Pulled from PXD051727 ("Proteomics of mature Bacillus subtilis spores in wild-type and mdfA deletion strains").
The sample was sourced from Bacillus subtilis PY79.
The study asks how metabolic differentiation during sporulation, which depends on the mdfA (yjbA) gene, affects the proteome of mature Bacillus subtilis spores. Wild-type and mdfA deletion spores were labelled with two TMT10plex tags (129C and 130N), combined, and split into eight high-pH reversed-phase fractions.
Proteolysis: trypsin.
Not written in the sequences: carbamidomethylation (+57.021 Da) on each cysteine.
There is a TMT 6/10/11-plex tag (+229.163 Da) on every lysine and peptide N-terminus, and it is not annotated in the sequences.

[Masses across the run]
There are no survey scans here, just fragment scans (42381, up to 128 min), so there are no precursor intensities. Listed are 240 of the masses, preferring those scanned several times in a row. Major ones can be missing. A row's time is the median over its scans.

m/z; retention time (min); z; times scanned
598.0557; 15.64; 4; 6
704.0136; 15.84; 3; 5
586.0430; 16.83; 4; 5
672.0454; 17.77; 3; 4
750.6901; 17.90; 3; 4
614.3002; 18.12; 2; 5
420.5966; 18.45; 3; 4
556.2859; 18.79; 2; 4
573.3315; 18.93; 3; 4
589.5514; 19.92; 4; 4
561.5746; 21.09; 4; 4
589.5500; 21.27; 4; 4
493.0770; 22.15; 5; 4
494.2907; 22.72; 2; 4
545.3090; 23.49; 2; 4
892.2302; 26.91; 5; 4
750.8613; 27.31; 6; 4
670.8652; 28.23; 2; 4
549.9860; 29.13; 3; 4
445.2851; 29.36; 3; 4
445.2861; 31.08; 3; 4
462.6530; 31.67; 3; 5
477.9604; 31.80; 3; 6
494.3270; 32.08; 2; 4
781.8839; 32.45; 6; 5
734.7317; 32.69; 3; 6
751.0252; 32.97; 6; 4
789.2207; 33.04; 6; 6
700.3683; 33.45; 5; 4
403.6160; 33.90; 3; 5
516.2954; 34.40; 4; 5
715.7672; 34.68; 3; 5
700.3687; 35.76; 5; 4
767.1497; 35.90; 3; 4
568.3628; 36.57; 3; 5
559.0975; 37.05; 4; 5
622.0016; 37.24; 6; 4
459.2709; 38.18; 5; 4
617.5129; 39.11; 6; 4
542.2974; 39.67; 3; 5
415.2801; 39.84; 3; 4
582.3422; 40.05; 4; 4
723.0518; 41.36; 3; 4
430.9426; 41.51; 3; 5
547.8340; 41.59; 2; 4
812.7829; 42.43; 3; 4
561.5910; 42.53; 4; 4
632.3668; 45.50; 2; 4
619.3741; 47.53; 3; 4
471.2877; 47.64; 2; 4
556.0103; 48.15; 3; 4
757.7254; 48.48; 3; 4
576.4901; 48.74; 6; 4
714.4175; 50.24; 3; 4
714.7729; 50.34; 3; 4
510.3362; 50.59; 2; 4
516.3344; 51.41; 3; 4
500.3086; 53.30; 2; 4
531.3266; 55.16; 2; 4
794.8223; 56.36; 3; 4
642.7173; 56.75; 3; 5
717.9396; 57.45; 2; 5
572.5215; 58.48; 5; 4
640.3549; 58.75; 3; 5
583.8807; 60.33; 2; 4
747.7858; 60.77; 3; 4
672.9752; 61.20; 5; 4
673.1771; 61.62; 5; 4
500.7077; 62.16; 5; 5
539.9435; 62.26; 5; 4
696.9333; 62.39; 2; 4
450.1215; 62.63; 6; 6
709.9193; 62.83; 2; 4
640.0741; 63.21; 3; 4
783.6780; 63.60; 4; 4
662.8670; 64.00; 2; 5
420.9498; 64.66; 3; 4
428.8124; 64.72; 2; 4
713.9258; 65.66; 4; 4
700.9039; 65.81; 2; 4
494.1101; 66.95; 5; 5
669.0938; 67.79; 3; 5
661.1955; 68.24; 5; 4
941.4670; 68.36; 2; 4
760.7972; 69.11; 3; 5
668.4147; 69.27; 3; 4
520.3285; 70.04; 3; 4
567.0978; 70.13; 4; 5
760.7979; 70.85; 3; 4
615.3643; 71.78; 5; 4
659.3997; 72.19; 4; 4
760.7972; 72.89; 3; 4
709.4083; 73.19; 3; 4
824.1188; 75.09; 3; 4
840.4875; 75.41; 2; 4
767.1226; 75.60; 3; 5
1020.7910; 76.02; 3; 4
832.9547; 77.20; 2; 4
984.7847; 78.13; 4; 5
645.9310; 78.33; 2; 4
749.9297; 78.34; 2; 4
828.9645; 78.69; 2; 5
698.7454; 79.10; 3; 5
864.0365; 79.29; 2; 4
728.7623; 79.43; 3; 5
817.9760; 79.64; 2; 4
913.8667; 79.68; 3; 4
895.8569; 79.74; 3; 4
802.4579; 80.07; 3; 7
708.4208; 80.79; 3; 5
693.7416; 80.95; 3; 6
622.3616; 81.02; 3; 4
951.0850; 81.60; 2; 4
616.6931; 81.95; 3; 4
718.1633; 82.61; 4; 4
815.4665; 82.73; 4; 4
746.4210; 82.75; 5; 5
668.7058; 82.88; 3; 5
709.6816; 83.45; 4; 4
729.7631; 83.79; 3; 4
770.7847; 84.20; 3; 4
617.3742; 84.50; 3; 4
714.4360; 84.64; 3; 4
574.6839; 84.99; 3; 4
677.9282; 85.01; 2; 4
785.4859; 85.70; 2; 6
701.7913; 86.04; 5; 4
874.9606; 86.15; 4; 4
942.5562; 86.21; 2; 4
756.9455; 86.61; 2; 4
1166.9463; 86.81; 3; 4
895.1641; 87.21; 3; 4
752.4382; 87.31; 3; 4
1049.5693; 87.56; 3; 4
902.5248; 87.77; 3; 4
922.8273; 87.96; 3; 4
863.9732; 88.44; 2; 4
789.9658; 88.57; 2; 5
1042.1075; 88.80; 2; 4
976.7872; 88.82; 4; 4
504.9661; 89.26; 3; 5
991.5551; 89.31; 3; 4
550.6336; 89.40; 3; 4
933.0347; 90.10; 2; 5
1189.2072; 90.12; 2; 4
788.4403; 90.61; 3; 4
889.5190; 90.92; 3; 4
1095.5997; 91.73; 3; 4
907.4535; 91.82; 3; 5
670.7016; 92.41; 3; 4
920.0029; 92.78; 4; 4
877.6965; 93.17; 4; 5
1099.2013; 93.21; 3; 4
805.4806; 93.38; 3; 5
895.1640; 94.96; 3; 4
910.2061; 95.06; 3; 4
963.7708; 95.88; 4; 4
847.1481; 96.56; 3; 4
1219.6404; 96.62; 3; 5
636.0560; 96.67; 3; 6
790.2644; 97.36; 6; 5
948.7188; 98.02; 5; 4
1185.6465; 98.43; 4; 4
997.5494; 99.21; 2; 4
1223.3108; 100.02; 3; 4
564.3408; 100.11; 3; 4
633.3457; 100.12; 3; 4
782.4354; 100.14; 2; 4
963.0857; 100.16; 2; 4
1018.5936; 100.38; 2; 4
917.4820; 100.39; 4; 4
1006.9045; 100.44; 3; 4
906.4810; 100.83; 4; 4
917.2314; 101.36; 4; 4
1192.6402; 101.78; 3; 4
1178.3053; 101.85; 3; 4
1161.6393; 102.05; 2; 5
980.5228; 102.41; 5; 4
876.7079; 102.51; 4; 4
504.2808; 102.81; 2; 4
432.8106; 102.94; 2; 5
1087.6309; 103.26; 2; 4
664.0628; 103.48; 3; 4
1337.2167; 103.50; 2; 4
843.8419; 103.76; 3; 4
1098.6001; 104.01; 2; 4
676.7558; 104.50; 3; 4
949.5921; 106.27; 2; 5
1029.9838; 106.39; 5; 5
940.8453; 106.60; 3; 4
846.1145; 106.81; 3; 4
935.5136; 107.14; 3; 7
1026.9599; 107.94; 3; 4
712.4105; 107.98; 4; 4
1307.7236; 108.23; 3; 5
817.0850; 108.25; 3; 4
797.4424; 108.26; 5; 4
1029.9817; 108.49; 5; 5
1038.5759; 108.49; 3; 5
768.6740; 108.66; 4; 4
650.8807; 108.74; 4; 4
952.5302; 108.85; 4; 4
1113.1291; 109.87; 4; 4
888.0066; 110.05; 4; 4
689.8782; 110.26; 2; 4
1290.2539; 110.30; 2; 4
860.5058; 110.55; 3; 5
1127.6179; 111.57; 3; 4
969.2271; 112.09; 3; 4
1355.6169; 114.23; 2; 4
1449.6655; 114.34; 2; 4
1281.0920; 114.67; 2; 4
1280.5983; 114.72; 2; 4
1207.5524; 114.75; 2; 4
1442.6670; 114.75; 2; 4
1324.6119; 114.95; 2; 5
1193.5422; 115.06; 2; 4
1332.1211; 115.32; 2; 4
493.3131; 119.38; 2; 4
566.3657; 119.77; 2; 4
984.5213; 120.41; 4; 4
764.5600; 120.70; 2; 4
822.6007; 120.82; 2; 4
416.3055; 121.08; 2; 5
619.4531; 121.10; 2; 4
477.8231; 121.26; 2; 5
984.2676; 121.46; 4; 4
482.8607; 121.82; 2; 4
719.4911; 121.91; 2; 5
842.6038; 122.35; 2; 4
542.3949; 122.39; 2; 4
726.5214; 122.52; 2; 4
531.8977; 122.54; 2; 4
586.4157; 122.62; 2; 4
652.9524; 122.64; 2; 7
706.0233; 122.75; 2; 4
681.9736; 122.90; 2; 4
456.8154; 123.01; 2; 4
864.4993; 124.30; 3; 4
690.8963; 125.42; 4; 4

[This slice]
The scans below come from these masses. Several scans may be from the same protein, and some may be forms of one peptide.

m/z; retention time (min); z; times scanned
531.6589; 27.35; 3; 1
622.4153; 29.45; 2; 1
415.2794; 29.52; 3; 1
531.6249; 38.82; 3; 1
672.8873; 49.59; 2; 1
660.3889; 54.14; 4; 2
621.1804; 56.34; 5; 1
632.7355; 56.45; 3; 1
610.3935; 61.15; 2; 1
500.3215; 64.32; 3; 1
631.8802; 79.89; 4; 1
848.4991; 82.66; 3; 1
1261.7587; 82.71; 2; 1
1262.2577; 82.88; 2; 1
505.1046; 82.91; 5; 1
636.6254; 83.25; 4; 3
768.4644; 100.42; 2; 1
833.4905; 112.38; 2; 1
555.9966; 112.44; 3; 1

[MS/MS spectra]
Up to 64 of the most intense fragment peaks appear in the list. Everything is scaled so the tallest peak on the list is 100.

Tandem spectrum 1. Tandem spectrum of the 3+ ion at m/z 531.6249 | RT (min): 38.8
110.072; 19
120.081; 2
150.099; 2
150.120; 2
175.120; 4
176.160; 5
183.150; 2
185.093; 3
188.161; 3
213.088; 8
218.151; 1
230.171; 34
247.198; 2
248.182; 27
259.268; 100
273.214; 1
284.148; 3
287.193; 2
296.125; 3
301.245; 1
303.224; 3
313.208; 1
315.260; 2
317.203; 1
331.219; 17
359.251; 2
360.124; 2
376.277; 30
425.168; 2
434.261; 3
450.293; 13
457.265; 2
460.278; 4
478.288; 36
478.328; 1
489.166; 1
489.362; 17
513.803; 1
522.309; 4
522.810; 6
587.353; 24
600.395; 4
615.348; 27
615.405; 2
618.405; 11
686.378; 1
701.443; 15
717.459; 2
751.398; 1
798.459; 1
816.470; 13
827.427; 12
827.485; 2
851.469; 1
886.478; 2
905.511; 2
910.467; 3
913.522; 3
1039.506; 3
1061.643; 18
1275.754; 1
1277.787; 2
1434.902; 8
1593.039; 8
Annotation: 110.072 is imm(H), 120.081 is imm(F), 185.093 is internal-PD-28, 213.088 is internal-PD, 230.171 is cleaved tag, 303.224 is a1, 331.219 is b1, 359.251 is y1-17, 360.124 is internal-PDM(+15.99), 376.277 is y1, 450.293 is a2, 460.278 is b2-18, 478.288 is b2, 489.166 is internal-PDM(+15.99)E, 489.362 is y2, 587.353 is a3, 600.395 is y3-18, 615.348 is b3, 618.405 is y3, 701.443 is y4-64, 816.470 is y5-64, 827.427 is b5, 910.467 is b6-64, 913.522 is y6-64, 1039.506 is b7-64
Putative IDs:
  TFHPDM(+15.99)EIK at M+1 | 99%
Source protein: Large ribosomal subunit protein uL6 (rplF, P46898)

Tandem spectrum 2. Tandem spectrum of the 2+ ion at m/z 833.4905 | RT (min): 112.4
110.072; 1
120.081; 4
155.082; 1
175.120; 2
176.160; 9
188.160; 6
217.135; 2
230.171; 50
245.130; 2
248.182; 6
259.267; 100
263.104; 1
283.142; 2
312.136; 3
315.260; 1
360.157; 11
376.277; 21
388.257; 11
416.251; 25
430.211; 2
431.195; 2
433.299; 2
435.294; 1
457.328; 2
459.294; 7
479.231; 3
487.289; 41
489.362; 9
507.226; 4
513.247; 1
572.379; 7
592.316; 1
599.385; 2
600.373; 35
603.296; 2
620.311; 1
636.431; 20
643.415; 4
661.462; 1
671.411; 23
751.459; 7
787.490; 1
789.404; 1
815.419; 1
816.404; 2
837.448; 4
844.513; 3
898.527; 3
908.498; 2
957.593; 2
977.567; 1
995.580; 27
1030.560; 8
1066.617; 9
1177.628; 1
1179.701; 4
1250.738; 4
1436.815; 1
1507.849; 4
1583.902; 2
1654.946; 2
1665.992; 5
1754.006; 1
Annotation: 120.081 is imm(F), 217.135 is internal-PF-28, 230.171 is cleaved tag, 245.130 is internal-PF, 263.104 is internal-FD, 360.157 is internal-PFD, 376.277 is y1, 388.257 is a1, 416.251 is b1, 431.195 is internal-APFD, 459.294 is a2, 487.289 is b2, 489.362 is y2, 507.226 is internal-PFDF, 572.379 is a3, 600.373 is b3, 620.311 is internal-PFDFL, 636.431 is y3, 643.415 is a4, 671.411 is b4, 751.459 is y4, 898.527 is y5, 977.567 is y6-18, 995.580 is y6, 1030.560 is b7, 1066.617 is y7, 1177.628 is b8, 1179.701 is y8, 1250.738 is y9, 1665.992 is precursor
Putative IDs:
  WALAPFDFLK | 99%
Source protein: Trehalose-6-phosphate hydrolase (treA, P39795)

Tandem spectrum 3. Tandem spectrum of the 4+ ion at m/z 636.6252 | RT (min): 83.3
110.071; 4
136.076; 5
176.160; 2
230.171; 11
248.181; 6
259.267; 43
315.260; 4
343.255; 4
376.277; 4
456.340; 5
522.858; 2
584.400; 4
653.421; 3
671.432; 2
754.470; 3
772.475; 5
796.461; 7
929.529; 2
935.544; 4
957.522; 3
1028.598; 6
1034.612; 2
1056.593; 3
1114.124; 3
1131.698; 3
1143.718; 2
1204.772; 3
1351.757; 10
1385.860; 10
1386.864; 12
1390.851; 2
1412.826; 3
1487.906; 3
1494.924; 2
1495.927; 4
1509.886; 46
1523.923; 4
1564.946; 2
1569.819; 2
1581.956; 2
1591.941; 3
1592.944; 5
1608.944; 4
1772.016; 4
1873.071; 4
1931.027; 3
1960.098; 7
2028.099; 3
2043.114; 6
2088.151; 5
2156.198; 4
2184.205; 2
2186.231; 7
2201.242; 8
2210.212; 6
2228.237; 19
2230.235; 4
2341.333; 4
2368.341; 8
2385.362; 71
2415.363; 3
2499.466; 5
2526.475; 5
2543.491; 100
Annotation: 136.076 is imm(Y), 230.171 is cleaved tag, 315.260 is a1, 343.255 is b1, 376.277 is y1, 456.340 is b2, 584.400 is b3, 653.421 is b4-18, 671.432 is b4, 754.470 is b5-18, 772.475 is b5, 796.461 is y9-17^2, 935.544 is b6, 1034.612 is b7, 1412.826 is y7, 1509.886 is y8, 1569.819 is b11, 1591.941 is y9-17, 1592.944 is y9-17 13C, 1608.944 is y9, 1772.016 is y10, 1873.071 is y11, 1960.098 is y12, 2088.151 is y13, 2184.205 is y14-17, 2201.242 is y14, 2543.491 is precursor
Putative IDs:
  LLQSTYVPWTEQLKK with a sodium ion in place of a proton (+21.982 Da); the site is not settled | 90%
Source protein: Spore coat protein I (cotI, O34656)

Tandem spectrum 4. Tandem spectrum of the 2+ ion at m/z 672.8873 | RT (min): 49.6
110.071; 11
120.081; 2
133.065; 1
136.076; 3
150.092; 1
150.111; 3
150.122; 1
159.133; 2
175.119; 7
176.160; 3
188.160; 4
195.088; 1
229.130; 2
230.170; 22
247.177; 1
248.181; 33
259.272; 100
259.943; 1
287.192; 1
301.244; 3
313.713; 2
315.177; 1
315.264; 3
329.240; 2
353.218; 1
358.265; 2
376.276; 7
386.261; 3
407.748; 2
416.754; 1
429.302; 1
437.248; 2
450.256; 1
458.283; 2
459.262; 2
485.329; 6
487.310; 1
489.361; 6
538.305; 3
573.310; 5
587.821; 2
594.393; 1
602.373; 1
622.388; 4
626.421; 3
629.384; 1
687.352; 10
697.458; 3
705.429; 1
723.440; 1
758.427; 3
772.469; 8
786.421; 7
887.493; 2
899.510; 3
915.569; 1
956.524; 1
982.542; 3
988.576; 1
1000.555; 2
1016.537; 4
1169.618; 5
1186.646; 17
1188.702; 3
Annotation: 175.119 is y1, 229.130 is y2-17, 230.170 is cleaved tag, 301.244 is a1, 329.240 is b1, 458.283 is b2, 573.310 is b3, 687.352 is b4, 758.427 is a5, 772.469 is y7, 786.421 is b5, 887.493 is y8, 899.510 is b6, 982.542 is b7-18, 1000.555 is b7, 1016.537 is y9
Putative IDs:
  VEDNVLTVAR | 99%
Source protein: Large ribosomal subunit protein uL6 (rplF, P46898)

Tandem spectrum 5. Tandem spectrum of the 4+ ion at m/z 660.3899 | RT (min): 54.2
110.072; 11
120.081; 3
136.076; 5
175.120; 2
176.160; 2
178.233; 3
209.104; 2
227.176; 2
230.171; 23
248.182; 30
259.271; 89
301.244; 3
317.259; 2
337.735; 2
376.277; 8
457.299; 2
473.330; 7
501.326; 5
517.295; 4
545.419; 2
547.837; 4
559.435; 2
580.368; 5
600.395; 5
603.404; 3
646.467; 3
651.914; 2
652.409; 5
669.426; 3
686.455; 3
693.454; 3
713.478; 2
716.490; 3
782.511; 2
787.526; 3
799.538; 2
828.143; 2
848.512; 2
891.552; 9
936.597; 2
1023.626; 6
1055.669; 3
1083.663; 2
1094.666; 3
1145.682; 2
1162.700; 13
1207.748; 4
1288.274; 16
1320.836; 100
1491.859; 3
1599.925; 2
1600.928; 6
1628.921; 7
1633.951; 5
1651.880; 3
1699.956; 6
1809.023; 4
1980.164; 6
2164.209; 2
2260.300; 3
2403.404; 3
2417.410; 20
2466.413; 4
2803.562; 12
Annotation: none
Putative IDs: unassigned

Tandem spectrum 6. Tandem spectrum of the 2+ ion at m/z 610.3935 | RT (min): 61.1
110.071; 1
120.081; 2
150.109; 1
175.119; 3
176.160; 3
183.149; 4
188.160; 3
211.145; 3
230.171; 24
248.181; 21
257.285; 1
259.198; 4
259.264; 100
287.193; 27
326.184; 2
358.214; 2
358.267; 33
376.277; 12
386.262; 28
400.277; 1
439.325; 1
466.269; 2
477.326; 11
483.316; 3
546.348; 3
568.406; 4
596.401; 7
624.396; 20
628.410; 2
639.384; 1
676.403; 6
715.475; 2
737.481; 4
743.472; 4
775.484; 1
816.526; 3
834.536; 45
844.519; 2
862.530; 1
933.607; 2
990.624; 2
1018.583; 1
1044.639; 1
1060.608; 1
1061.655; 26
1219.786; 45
Annotation: 120.081 is imm(F), 183.149 is internal-PI-28, 211.145 is internal-PI, 230.171 is cleaved tag, 259.198 is a1, 287.193 is b1, 358.214 is internal-PIF, 358.267 is a2, 376.277 is y1, 386.262 is b2, 477.326 is y2, 483.316 is b3, 568.406 is a4, 596.401 is b4, 624.396 is y3, 715.475 is a5, 737.481 is y4, 743.472 is b5, 816.526 is y5-18, 834.536 is y5, 844.519 is b6, 933.607 is y6, 1219.786 is precursor
Putative IDs:
  GVPIFTK | 99%
Source protein: Spore coat protein I (cotI, O34656)

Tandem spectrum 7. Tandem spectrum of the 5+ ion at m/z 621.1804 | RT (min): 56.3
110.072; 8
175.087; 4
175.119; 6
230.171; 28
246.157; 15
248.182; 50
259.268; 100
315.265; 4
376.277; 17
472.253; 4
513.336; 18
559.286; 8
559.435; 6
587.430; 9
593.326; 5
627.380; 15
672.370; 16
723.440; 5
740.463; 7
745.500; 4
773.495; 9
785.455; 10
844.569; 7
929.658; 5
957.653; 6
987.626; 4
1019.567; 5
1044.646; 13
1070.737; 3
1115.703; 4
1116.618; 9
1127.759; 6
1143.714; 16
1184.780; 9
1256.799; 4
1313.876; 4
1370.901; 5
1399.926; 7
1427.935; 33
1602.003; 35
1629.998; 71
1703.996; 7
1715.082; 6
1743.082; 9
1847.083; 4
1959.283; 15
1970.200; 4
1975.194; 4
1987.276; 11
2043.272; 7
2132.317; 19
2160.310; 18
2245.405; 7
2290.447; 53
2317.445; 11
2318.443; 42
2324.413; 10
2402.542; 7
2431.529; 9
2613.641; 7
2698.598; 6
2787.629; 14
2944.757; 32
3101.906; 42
Annotation: none
Putative IDs: not identified

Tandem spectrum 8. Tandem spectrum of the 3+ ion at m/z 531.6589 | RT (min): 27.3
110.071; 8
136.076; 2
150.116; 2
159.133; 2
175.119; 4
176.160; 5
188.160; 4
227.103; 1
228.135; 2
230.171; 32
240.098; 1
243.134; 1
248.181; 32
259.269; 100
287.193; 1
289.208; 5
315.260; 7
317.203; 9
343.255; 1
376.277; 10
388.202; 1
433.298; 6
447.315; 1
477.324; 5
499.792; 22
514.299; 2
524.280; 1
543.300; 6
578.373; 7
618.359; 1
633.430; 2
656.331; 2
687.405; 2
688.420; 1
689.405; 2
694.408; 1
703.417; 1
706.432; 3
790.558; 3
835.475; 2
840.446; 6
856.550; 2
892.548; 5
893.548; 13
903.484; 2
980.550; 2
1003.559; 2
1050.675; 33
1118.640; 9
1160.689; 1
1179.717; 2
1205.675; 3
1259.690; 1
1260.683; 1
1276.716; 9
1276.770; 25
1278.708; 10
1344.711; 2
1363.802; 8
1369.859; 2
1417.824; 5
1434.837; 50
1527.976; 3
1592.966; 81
Annotation: 136.076 is imm(Y), 230.171 is cleaved tag, 289.208 is a1, 317.203 is b1, 376.277 is y1, 433.298 is y2, 543.300 is b3, 790.558 is y3, 1050.675 is y5, 1179.717 is y6, 1276.770 is y7, 1592.966 is precursor
Putative IDs:
  SPEPYKGK | 99%
Source protein: Large ribosomal subunit protein uL6 (rplF, P46898)

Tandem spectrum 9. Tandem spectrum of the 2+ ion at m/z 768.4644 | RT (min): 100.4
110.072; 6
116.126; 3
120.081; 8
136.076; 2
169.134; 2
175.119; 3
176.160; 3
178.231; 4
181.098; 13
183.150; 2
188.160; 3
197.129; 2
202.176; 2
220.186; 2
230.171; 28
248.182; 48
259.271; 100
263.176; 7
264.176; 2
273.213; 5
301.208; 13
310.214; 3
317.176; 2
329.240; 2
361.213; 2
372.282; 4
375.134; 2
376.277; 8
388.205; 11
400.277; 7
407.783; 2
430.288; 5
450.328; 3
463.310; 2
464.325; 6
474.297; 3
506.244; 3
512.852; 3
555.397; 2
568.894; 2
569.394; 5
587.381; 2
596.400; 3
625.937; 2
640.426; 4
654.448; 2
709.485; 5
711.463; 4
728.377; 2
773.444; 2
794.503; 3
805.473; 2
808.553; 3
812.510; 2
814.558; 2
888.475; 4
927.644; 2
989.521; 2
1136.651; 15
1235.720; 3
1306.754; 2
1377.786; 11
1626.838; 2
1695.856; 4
Annotation: 120.081 is imm(F), 175.119 is y1, 230.171 is cleaved tag, 273.213 is a1, 301.208 is b1, 372.282 is a2, 400.277 is b2, 596.400 is b4, 709.485 is b5, 728.377 is y6, 808.553 is b6, 1136.651 is y10, 1235.720 is y11
Putative IDs:
  AVPVLVFAFTSR | 99%
Source protein: L-cystine uptake protein TcyP (tcyP, P54596)

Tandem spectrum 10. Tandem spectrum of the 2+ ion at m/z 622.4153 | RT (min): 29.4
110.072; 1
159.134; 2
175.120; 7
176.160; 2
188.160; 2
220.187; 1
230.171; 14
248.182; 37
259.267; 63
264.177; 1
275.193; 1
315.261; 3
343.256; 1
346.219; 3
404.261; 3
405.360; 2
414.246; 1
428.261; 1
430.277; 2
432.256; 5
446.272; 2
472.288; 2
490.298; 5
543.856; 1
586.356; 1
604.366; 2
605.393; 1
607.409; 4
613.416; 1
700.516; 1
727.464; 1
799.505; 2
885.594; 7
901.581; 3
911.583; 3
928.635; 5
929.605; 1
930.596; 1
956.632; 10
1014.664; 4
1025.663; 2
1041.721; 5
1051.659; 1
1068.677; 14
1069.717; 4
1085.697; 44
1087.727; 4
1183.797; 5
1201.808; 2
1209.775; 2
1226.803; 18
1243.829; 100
Annotation: 175.120 is y1, 230.171 is cleaved tag, 315.261 is a1, 343.256 is b1, 613.416 is precursor-18^2, 700.516 is b2, 885.594 is b4, 901.581 is y6, 928.635 is a5, 956.632 is b5, 1041.721 is a6, 1069.717 is b6, 1243.829 is precursor
Putative IDs:
  IKANALR | 90%
Source protein: Spore coat protein I (cotI, O34656)

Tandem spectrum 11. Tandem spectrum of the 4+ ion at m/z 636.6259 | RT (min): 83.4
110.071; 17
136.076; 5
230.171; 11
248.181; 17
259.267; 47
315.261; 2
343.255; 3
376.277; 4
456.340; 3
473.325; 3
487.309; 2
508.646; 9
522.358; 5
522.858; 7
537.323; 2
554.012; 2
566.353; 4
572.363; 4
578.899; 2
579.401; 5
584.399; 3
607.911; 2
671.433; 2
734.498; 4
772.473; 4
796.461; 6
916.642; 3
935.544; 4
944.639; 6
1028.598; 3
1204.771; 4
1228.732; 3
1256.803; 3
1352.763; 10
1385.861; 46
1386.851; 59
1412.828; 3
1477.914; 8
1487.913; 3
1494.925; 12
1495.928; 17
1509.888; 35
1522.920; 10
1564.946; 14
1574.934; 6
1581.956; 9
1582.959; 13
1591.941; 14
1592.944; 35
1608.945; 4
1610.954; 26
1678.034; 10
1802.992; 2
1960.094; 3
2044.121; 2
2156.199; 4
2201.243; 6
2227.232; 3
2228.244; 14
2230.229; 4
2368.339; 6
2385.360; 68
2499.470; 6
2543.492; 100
Annotation: 136.076 is imm(Y), 230.171 is cleaved tag, 315.261 is a1, 343.255 is b1, 376.277 is y1, 456.340 is b2, 584.399 is b3, 671.433 is b4, 772.473 is b5, 796.461 is y9-17^2, 935.544 is b6, 1412.828 is y7, 1509.888 is y8, 1591.941 is y9-17, 1608.945 is y9, 1960.094 is y12, 2201.243 is y14, 2543.492 is precursor
Putative IDs:
  LLQSTYVPWTEQLKK, carrying a sodium ion in place of a proton (+21.982 Da) at an undetermined site | 40%
  another sequence or form | 60%
Source protein: Spore coat protein I (cotI, O34656), if the peptide is right

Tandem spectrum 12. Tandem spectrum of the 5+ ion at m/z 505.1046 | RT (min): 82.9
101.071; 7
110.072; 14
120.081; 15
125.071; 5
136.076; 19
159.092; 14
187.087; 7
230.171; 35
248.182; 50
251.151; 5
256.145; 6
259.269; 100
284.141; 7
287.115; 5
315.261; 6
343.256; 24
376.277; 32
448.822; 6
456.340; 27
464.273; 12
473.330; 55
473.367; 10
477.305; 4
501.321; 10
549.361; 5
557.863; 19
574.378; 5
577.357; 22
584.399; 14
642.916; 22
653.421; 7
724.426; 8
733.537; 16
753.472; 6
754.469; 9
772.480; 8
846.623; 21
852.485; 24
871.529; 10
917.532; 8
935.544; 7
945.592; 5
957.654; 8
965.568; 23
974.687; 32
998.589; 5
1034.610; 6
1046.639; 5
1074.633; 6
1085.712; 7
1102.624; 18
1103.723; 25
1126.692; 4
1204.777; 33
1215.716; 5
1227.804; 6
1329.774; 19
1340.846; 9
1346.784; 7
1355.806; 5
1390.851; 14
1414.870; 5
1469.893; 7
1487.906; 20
Against scan 3, this peptide measures about 21.99 Da lighter. The peaks in common include that scan's b1, b2, b3, b5, b6, b7 and y1. Shifted by that mass: that scan's y7 to 1390.851, y8 to 1487.906.
Annotation: 101.071 is imm(Q), 136.076 is imm(Y), 159.092 is imm(W), 230.171 is cleaved tag, 315.261 is a1, 343.256 is b1, 376.277 is y1, 456.340 is b2, 584.399 is b3, 653.421 is b4-18, 733.537 is y2, 754.469 is b5-18, 772.480 is b5, 846.623 is y3, 917.532 is b6-18, 935.544 is b6, 957.654 is y4-17, 974.687 is y4, 1034.610 is b7, 1085.712 is y5-18, 1103.723 is y5, 1204.777 is y6, 1390.851 is y7, 1469.893 is y8-18, 1487.906 is y8
Putative IDs:
  LLQSTYVPWTEQLKK | 99%
Source protein: Spore coat protein I (cotI, O34656)
Probably co-isolated: FSLFQIHLNQSPK, 4+, precursor 505.05. Ions: 464.273 is b2, 473.330 is y2, 577.357 is b3, 724.426 is b4, 852.485 is b5, 965.568 is b6, 1102.624 is b7, 1215.716 is b8

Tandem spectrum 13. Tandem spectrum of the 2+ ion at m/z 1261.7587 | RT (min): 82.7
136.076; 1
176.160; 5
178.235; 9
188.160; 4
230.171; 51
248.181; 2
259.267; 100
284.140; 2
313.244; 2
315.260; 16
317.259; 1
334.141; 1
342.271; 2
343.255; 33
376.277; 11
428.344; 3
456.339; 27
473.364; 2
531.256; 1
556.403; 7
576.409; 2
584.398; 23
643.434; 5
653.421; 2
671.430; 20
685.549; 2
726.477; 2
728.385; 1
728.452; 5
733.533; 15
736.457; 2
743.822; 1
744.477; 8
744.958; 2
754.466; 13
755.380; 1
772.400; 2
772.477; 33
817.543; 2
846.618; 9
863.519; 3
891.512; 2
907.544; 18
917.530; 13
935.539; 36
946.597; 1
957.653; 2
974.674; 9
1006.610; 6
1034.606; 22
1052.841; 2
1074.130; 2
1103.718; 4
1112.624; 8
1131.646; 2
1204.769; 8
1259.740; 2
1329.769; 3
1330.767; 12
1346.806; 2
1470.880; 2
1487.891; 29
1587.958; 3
Annotation: 136.076 is imm(Y), 230.171 is cleaved tag, 284.140 is internal-PW, 315.260 is a1, 343.255 is b1, 376.277 is y1, 428.344 is a2, 456.339 is b2, 556.403 is a3, 584.398 is b3, 643.434 is a4, 653.421 is b4-18, 671.430 is b4, 728.452 is internal-EQLK, 733.533 is y2, 744.477 is a5, 754.466 is b5-18, 772.477 is b5, 846.618 is y3, 907.544 is a6, 917.530 is b6-18, 935.539 is b6, 957.653 is y4-17, 974.674 is y4, 1006.610 is a7, 1034.606 is b7, 1103.718 is y5, 1204.769 is y6, 1470.880 is y8-17, 1487.891 is y8
Putative IDs:
  LLQSTYVPWTEQLKK at M+1 | 99%
Source protein: Spore coat protein I (cotI, O34656)

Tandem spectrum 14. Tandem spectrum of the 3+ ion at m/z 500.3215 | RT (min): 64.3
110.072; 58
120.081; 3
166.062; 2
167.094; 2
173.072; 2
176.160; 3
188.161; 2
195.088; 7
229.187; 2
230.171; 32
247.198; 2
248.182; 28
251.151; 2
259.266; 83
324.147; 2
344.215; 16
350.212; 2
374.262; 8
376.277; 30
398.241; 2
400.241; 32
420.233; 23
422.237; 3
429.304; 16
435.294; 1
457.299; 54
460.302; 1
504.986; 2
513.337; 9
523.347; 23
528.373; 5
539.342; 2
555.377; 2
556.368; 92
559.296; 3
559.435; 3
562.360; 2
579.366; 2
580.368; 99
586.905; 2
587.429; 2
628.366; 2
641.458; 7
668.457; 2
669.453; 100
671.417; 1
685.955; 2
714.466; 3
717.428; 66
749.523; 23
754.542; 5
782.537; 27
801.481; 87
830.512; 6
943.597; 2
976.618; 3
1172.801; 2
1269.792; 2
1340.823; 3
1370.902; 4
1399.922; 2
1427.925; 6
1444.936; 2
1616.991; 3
Annotation: 110.072 is imm(H), 120.081 is imm(F), 167.094 is internal-HG-28, 195.088 is internal-HG, 230.171 is cleaved tag, 251.151 is internal-IH, 344.215 is b1, 376.277 is y1, 429.304 is a2, 457.299 is b2, 460.302 is b6^2, 523.347 is y2, 528.373 is a3, 539.342 is b3-17, 556.368 is b3, 562.360 is y3-18, 580.368 is y3, 641.458 is a4, 669.453 is b4, 717.428 is y4, 754.542 is a5, 782.537 is b5, 830.512 is y5, 943.597 is y6, 976.618 is b7
Putative IDs:
  NIVLIHGFK | 99%
Source protein: Uncharacterized protein YdeI (ydeI, P96666)

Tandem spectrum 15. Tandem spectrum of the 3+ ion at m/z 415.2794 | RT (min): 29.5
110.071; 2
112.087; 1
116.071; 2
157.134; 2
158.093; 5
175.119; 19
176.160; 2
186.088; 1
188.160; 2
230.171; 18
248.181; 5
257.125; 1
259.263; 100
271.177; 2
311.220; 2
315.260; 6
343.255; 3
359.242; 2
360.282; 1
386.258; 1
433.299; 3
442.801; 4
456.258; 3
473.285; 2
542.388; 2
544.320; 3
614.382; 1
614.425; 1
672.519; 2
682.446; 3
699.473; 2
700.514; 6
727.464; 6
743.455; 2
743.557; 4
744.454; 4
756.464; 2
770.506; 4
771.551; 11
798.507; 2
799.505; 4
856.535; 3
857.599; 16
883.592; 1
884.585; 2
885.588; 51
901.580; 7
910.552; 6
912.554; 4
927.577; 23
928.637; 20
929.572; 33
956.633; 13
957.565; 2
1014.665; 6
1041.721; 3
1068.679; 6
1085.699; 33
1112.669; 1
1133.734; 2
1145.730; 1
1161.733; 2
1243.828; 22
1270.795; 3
The same neutral mass as scan 10, at another charge and at about the same time. Recurring here: that scan's b1, b2, b4, b5, y1 and y6.
Annotation: 112.087 is imm(R-17), 158.093 is y1-17, 175.119 is y1, 230.171 is cleaved tag, 257.125 is internal-ANA, 271.177 is y2-17, 315.260 is a1, 343.255 is b1, 359.242 is y3, 456.258 is y4-17, 473.285 is y4, 544.320 is y5, 614.382 is internal-KANA, 672.519 is a2, 700.514 is b2, 743.557 is a3, 771.551 is b3, 857.599 is a4, 885.588 is b4, 901.580 is y6, 928.637 is a5, 956.633 is b5, 1243.828 is precursor
Putative IDs:
  IKANALR | 99%
Source protein: Spore coat protein I (cotI, O34656)

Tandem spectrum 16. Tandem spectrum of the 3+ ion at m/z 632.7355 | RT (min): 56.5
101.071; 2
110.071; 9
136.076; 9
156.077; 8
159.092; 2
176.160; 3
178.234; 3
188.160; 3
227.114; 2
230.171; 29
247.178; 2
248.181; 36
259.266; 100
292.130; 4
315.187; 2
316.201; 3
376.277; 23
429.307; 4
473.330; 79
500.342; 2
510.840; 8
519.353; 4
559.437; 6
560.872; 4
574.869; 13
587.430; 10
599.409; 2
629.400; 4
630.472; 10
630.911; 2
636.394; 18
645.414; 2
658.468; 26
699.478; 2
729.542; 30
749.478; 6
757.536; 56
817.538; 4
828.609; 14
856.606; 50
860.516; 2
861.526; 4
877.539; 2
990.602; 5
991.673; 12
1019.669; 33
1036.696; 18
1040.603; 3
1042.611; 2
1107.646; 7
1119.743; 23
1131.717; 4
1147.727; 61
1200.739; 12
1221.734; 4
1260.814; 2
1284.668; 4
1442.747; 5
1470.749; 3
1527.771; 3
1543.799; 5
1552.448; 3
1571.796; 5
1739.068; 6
Annotation: 101.071 is imm(Q), 136.076 is imm(Y), 230.171 is cleaved tag, 292.130 is internal-YQ, 376.277 is y1, 473.330 is y2, 559.437 is a1, 587.430 is b1, 630.472 is a2, 630.911 is b7^2, 636.394 is y3, 658.468 is b2, 729.542 is a3, 749.478 is y4, 757.536 is b3, 828.609 is a4, 856.606 is b4, 860.516 is y5-17, 877.539 is y5, 991.673 is a5, 1019.669 is b5, 1040.603 is y6, 1147.727 is b6, 1260.814 is b7
Putative IDs:
  KAVVYQIYPK | 99%
Source protein: Trehalose-6-phosphate hydrolase (treA, P39795)

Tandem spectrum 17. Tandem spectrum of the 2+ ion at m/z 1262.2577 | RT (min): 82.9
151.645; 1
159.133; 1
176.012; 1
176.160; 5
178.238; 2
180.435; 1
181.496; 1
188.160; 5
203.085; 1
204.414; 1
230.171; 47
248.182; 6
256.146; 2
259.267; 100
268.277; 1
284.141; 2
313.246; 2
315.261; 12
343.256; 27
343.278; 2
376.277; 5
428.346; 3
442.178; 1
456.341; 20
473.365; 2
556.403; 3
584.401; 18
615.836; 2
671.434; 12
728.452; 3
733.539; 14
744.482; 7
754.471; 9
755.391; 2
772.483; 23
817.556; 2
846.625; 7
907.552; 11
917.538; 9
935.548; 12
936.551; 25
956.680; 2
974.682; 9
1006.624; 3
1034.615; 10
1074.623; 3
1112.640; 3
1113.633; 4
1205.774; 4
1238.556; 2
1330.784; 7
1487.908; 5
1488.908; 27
Annotation: 230.171 is cleaved tag, 256.146 is internal-PW-28, 284.141 is internal-PW, 315.261 is a1, 343.256 is b1, 376.277 is y1, 428.346 is a2, 456.341 is b2, 556.403 is a3, 584.401 is b3, 671.434 is b4, 728.452 is internal-EQLK, 733.539 is y2, 744.482 is a5, 754.471 is b5-18, 772.483 is b5, 846.625 is y3, 907.552 is a6, 917.538 is b6-18, 935.548 is b6, 936.551 is b6 13C, 974.682 is y4, 1006.624 is a7, 1034.615 is b7, 1487.908 is y8, 1488.908 is y8 13C
Putative IDs:
  LLQSTYVPWTEQLKK at M+2 | 99%
Source protein: Spore coat protein I (cotI, O34656)

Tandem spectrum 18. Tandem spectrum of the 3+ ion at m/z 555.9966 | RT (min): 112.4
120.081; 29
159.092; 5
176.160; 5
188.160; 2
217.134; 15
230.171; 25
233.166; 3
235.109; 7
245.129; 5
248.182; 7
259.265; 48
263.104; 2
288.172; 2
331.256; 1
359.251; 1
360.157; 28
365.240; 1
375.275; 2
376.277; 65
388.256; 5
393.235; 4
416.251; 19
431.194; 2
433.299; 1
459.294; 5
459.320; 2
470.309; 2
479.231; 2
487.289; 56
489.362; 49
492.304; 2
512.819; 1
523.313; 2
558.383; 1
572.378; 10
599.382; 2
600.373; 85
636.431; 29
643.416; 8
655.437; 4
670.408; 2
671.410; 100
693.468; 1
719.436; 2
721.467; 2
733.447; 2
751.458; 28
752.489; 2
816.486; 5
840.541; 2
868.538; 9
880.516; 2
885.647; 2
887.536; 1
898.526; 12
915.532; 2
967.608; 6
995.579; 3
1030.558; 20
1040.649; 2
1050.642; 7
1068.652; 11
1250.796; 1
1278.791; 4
Same neutral mass as scan 2, at another charge and at about the same time. Shared peaks include scan 2's b4, b7, y1, y2, y3, y4, y5 and y6.
Annotation: 120.081 is imm(F), 159.092 is imm(W), 217.134 is internal-PF-28, 230.171 is cleaved tag, 235.109 is internal-FD-28, 245.129 is internal-PF, 263.104 is internal-FD, 359.251 is y1-17, 360.157 is internal-PFD, 376.277 is y1, 388.256 is a1, 416.251 is b1, 431.194 is internal-APFD, 459.294 is a2, 487.289 is b2, 489.362 is y2, 572.378 is a3, 600.373 is b3, 636.431 is y3, 643.416 is a4, 671.410 is b4, 733.447 is y4-18, 751.458 is y4, 880.516 is y5-18, 887.536 is a6, 898.526 is y5, 915.532 is b6, 995.579 is y6, 1030.558 is b7
Putative IDs:
  WALAPFDFLK | 99%
Source protein: Trehalose-6-phosphate hydrolase (treA, P39795)

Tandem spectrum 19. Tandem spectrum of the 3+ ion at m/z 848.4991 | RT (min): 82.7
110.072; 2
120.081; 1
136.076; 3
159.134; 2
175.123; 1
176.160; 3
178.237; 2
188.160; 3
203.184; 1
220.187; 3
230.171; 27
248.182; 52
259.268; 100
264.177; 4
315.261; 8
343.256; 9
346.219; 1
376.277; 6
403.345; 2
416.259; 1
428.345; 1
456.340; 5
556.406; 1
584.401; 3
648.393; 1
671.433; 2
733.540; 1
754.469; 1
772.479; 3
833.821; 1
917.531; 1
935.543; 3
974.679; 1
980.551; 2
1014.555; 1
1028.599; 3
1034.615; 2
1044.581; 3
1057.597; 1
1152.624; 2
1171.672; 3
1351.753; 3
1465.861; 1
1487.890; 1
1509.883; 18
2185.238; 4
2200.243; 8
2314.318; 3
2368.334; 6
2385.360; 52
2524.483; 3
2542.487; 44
The same neutral mass as scan 3, at another charge. The peaks in common include that scan's b2, b3, b4, b5, b6, b7, y1 and y8.
Annotation: 136.076 is imm(Y), 230.171 is cleaved tag, 315.261 is a1, 343.256 is b1, 376.277 is y1, 428.345 is a2, 456.340 is b2, 556.406 is a3, 584.401 is b3, 671.433 is b4, 733.540 is y2, 754.469 is b5-18, 772.479 is b5, 917.531 is b6-18, 935.543 is b6, 974.679 is y4, 980.551 is y12^2, 1034.615 is b7, 1044.581 is y13^2, 1509.883 is y8
Putative IDs:
  LLQSTYVPWTEQLKK + a sodium ion in place of a proton (+21.982 Da) (site open) | 90%
Source protein: Spore coat protein I (cotI, O34656)

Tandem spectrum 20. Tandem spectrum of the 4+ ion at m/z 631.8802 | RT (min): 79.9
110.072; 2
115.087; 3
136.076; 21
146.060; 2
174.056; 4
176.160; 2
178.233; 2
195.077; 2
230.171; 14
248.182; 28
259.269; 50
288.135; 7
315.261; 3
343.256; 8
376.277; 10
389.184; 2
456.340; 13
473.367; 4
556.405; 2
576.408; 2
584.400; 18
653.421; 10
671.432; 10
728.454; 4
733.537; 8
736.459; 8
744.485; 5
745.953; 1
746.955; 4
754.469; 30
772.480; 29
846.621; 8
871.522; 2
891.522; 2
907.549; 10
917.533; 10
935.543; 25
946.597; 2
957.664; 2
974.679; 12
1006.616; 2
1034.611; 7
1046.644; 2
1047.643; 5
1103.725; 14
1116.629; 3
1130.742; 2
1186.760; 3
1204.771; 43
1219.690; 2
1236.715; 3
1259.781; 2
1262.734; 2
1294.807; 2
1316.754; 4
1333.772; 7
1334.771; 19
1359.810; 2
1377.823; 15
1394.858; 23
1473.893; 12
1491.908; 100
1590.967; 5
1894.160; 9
Annotation: 136.076 is imm(Y), 230.171 is cleaved tag, 288.135 is internal-WT, 315.261 is a1, 343.256 is b1, 376.277 is y1, 456.340 is b2, 556.405 is a3, 584.400 is b3, 653.421 is b4-18, 671.432 is b4, 728.454 is internal-EQLK, 733.537 is y2, 744.485 is a5, 754.469 is b5-18, 772.480 is b5, 846.621 is y3, 907.549 is a6, 917.533 is b6-18, 935.543 is b6, 974.679 is y4, 1006.616 is a7, 1034.611 is b7, 1103.725 is y5, 1186.760 is y6-18, 1204.771 is y6
Putative IDs:
  LLQSTYVPWTEQLKK at M+3 | 99%
Source protein: Spore coat protein I (cotI, O34656)

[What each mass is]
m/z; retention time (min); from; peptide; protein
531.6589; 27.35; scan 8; SPEPYKGK; rplF
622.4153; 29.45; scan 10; IKANALR; cotI
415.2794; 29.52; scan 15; IKANALR; cotI
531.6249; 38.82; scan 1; TFHPDM(+15.99)EIK at M+1; rplF
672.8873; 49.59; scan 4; VEDNVLTVAR; rplF
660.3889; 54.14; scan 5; unknown; -
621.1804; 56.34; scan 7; unknown; -
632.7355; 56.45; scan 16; KAVVYQIYPK; treA
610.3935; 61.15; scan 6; GVPIFTK; cotI
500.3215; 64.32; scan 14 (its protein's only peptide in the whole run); NIVLIHGFK; ydeI (rests on one peptide)
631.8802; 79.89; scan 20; LLQSTYVPWTEQLKK at M+3; cotI
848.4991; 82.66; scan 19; LLQSTYVPWTEQLKK with a sodium ion in place of a proton (+21.982 Da) (unlocalised); cotI
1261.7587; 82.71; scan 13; LLQSTYVPWTEQLKK at M+1; cotI
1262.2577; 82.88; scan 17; LLQSTYVPWTEQLKK at M+2; cotI
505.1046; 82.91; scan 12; LLQSTYVPWTEQLKK; cotI
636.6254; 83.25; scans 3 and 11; LLQSTYVPWTEQLKK plus a sodium ion in place of a proton (+21.982 Da), site not determined; cotI
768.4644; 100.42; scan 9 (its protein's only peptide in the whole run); AVPVLVFAFTSR; tcyP (rests on one peptide)
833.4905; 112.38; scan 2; WALAPFDFLK; treA
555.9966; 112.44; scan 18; WALAPFDFLK; treA

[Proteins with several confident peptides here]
- Scans 1, 4 and 8: 3 peptides of Large ribosomal subunit protein uL6 (rplF, P46898). These scans cover residues 37-55 and 154-161 of its 179 residues.
- Scans 2, 16 and 18: 2 peptides of Trehalose-6-phosphate hydrolase (treA, P39795). These scans cover residues 11-20 and 293-302 of its 561 residues.
- Scans 3, 6, 10, 12, 13, 15, 17, 19 and 20: 3 peptides of Spore coat protein I (cotI, O34656). These scans cover residues 159-165, 217-231 and 348-354 of its 357 residues. Scan 11 may belong here too.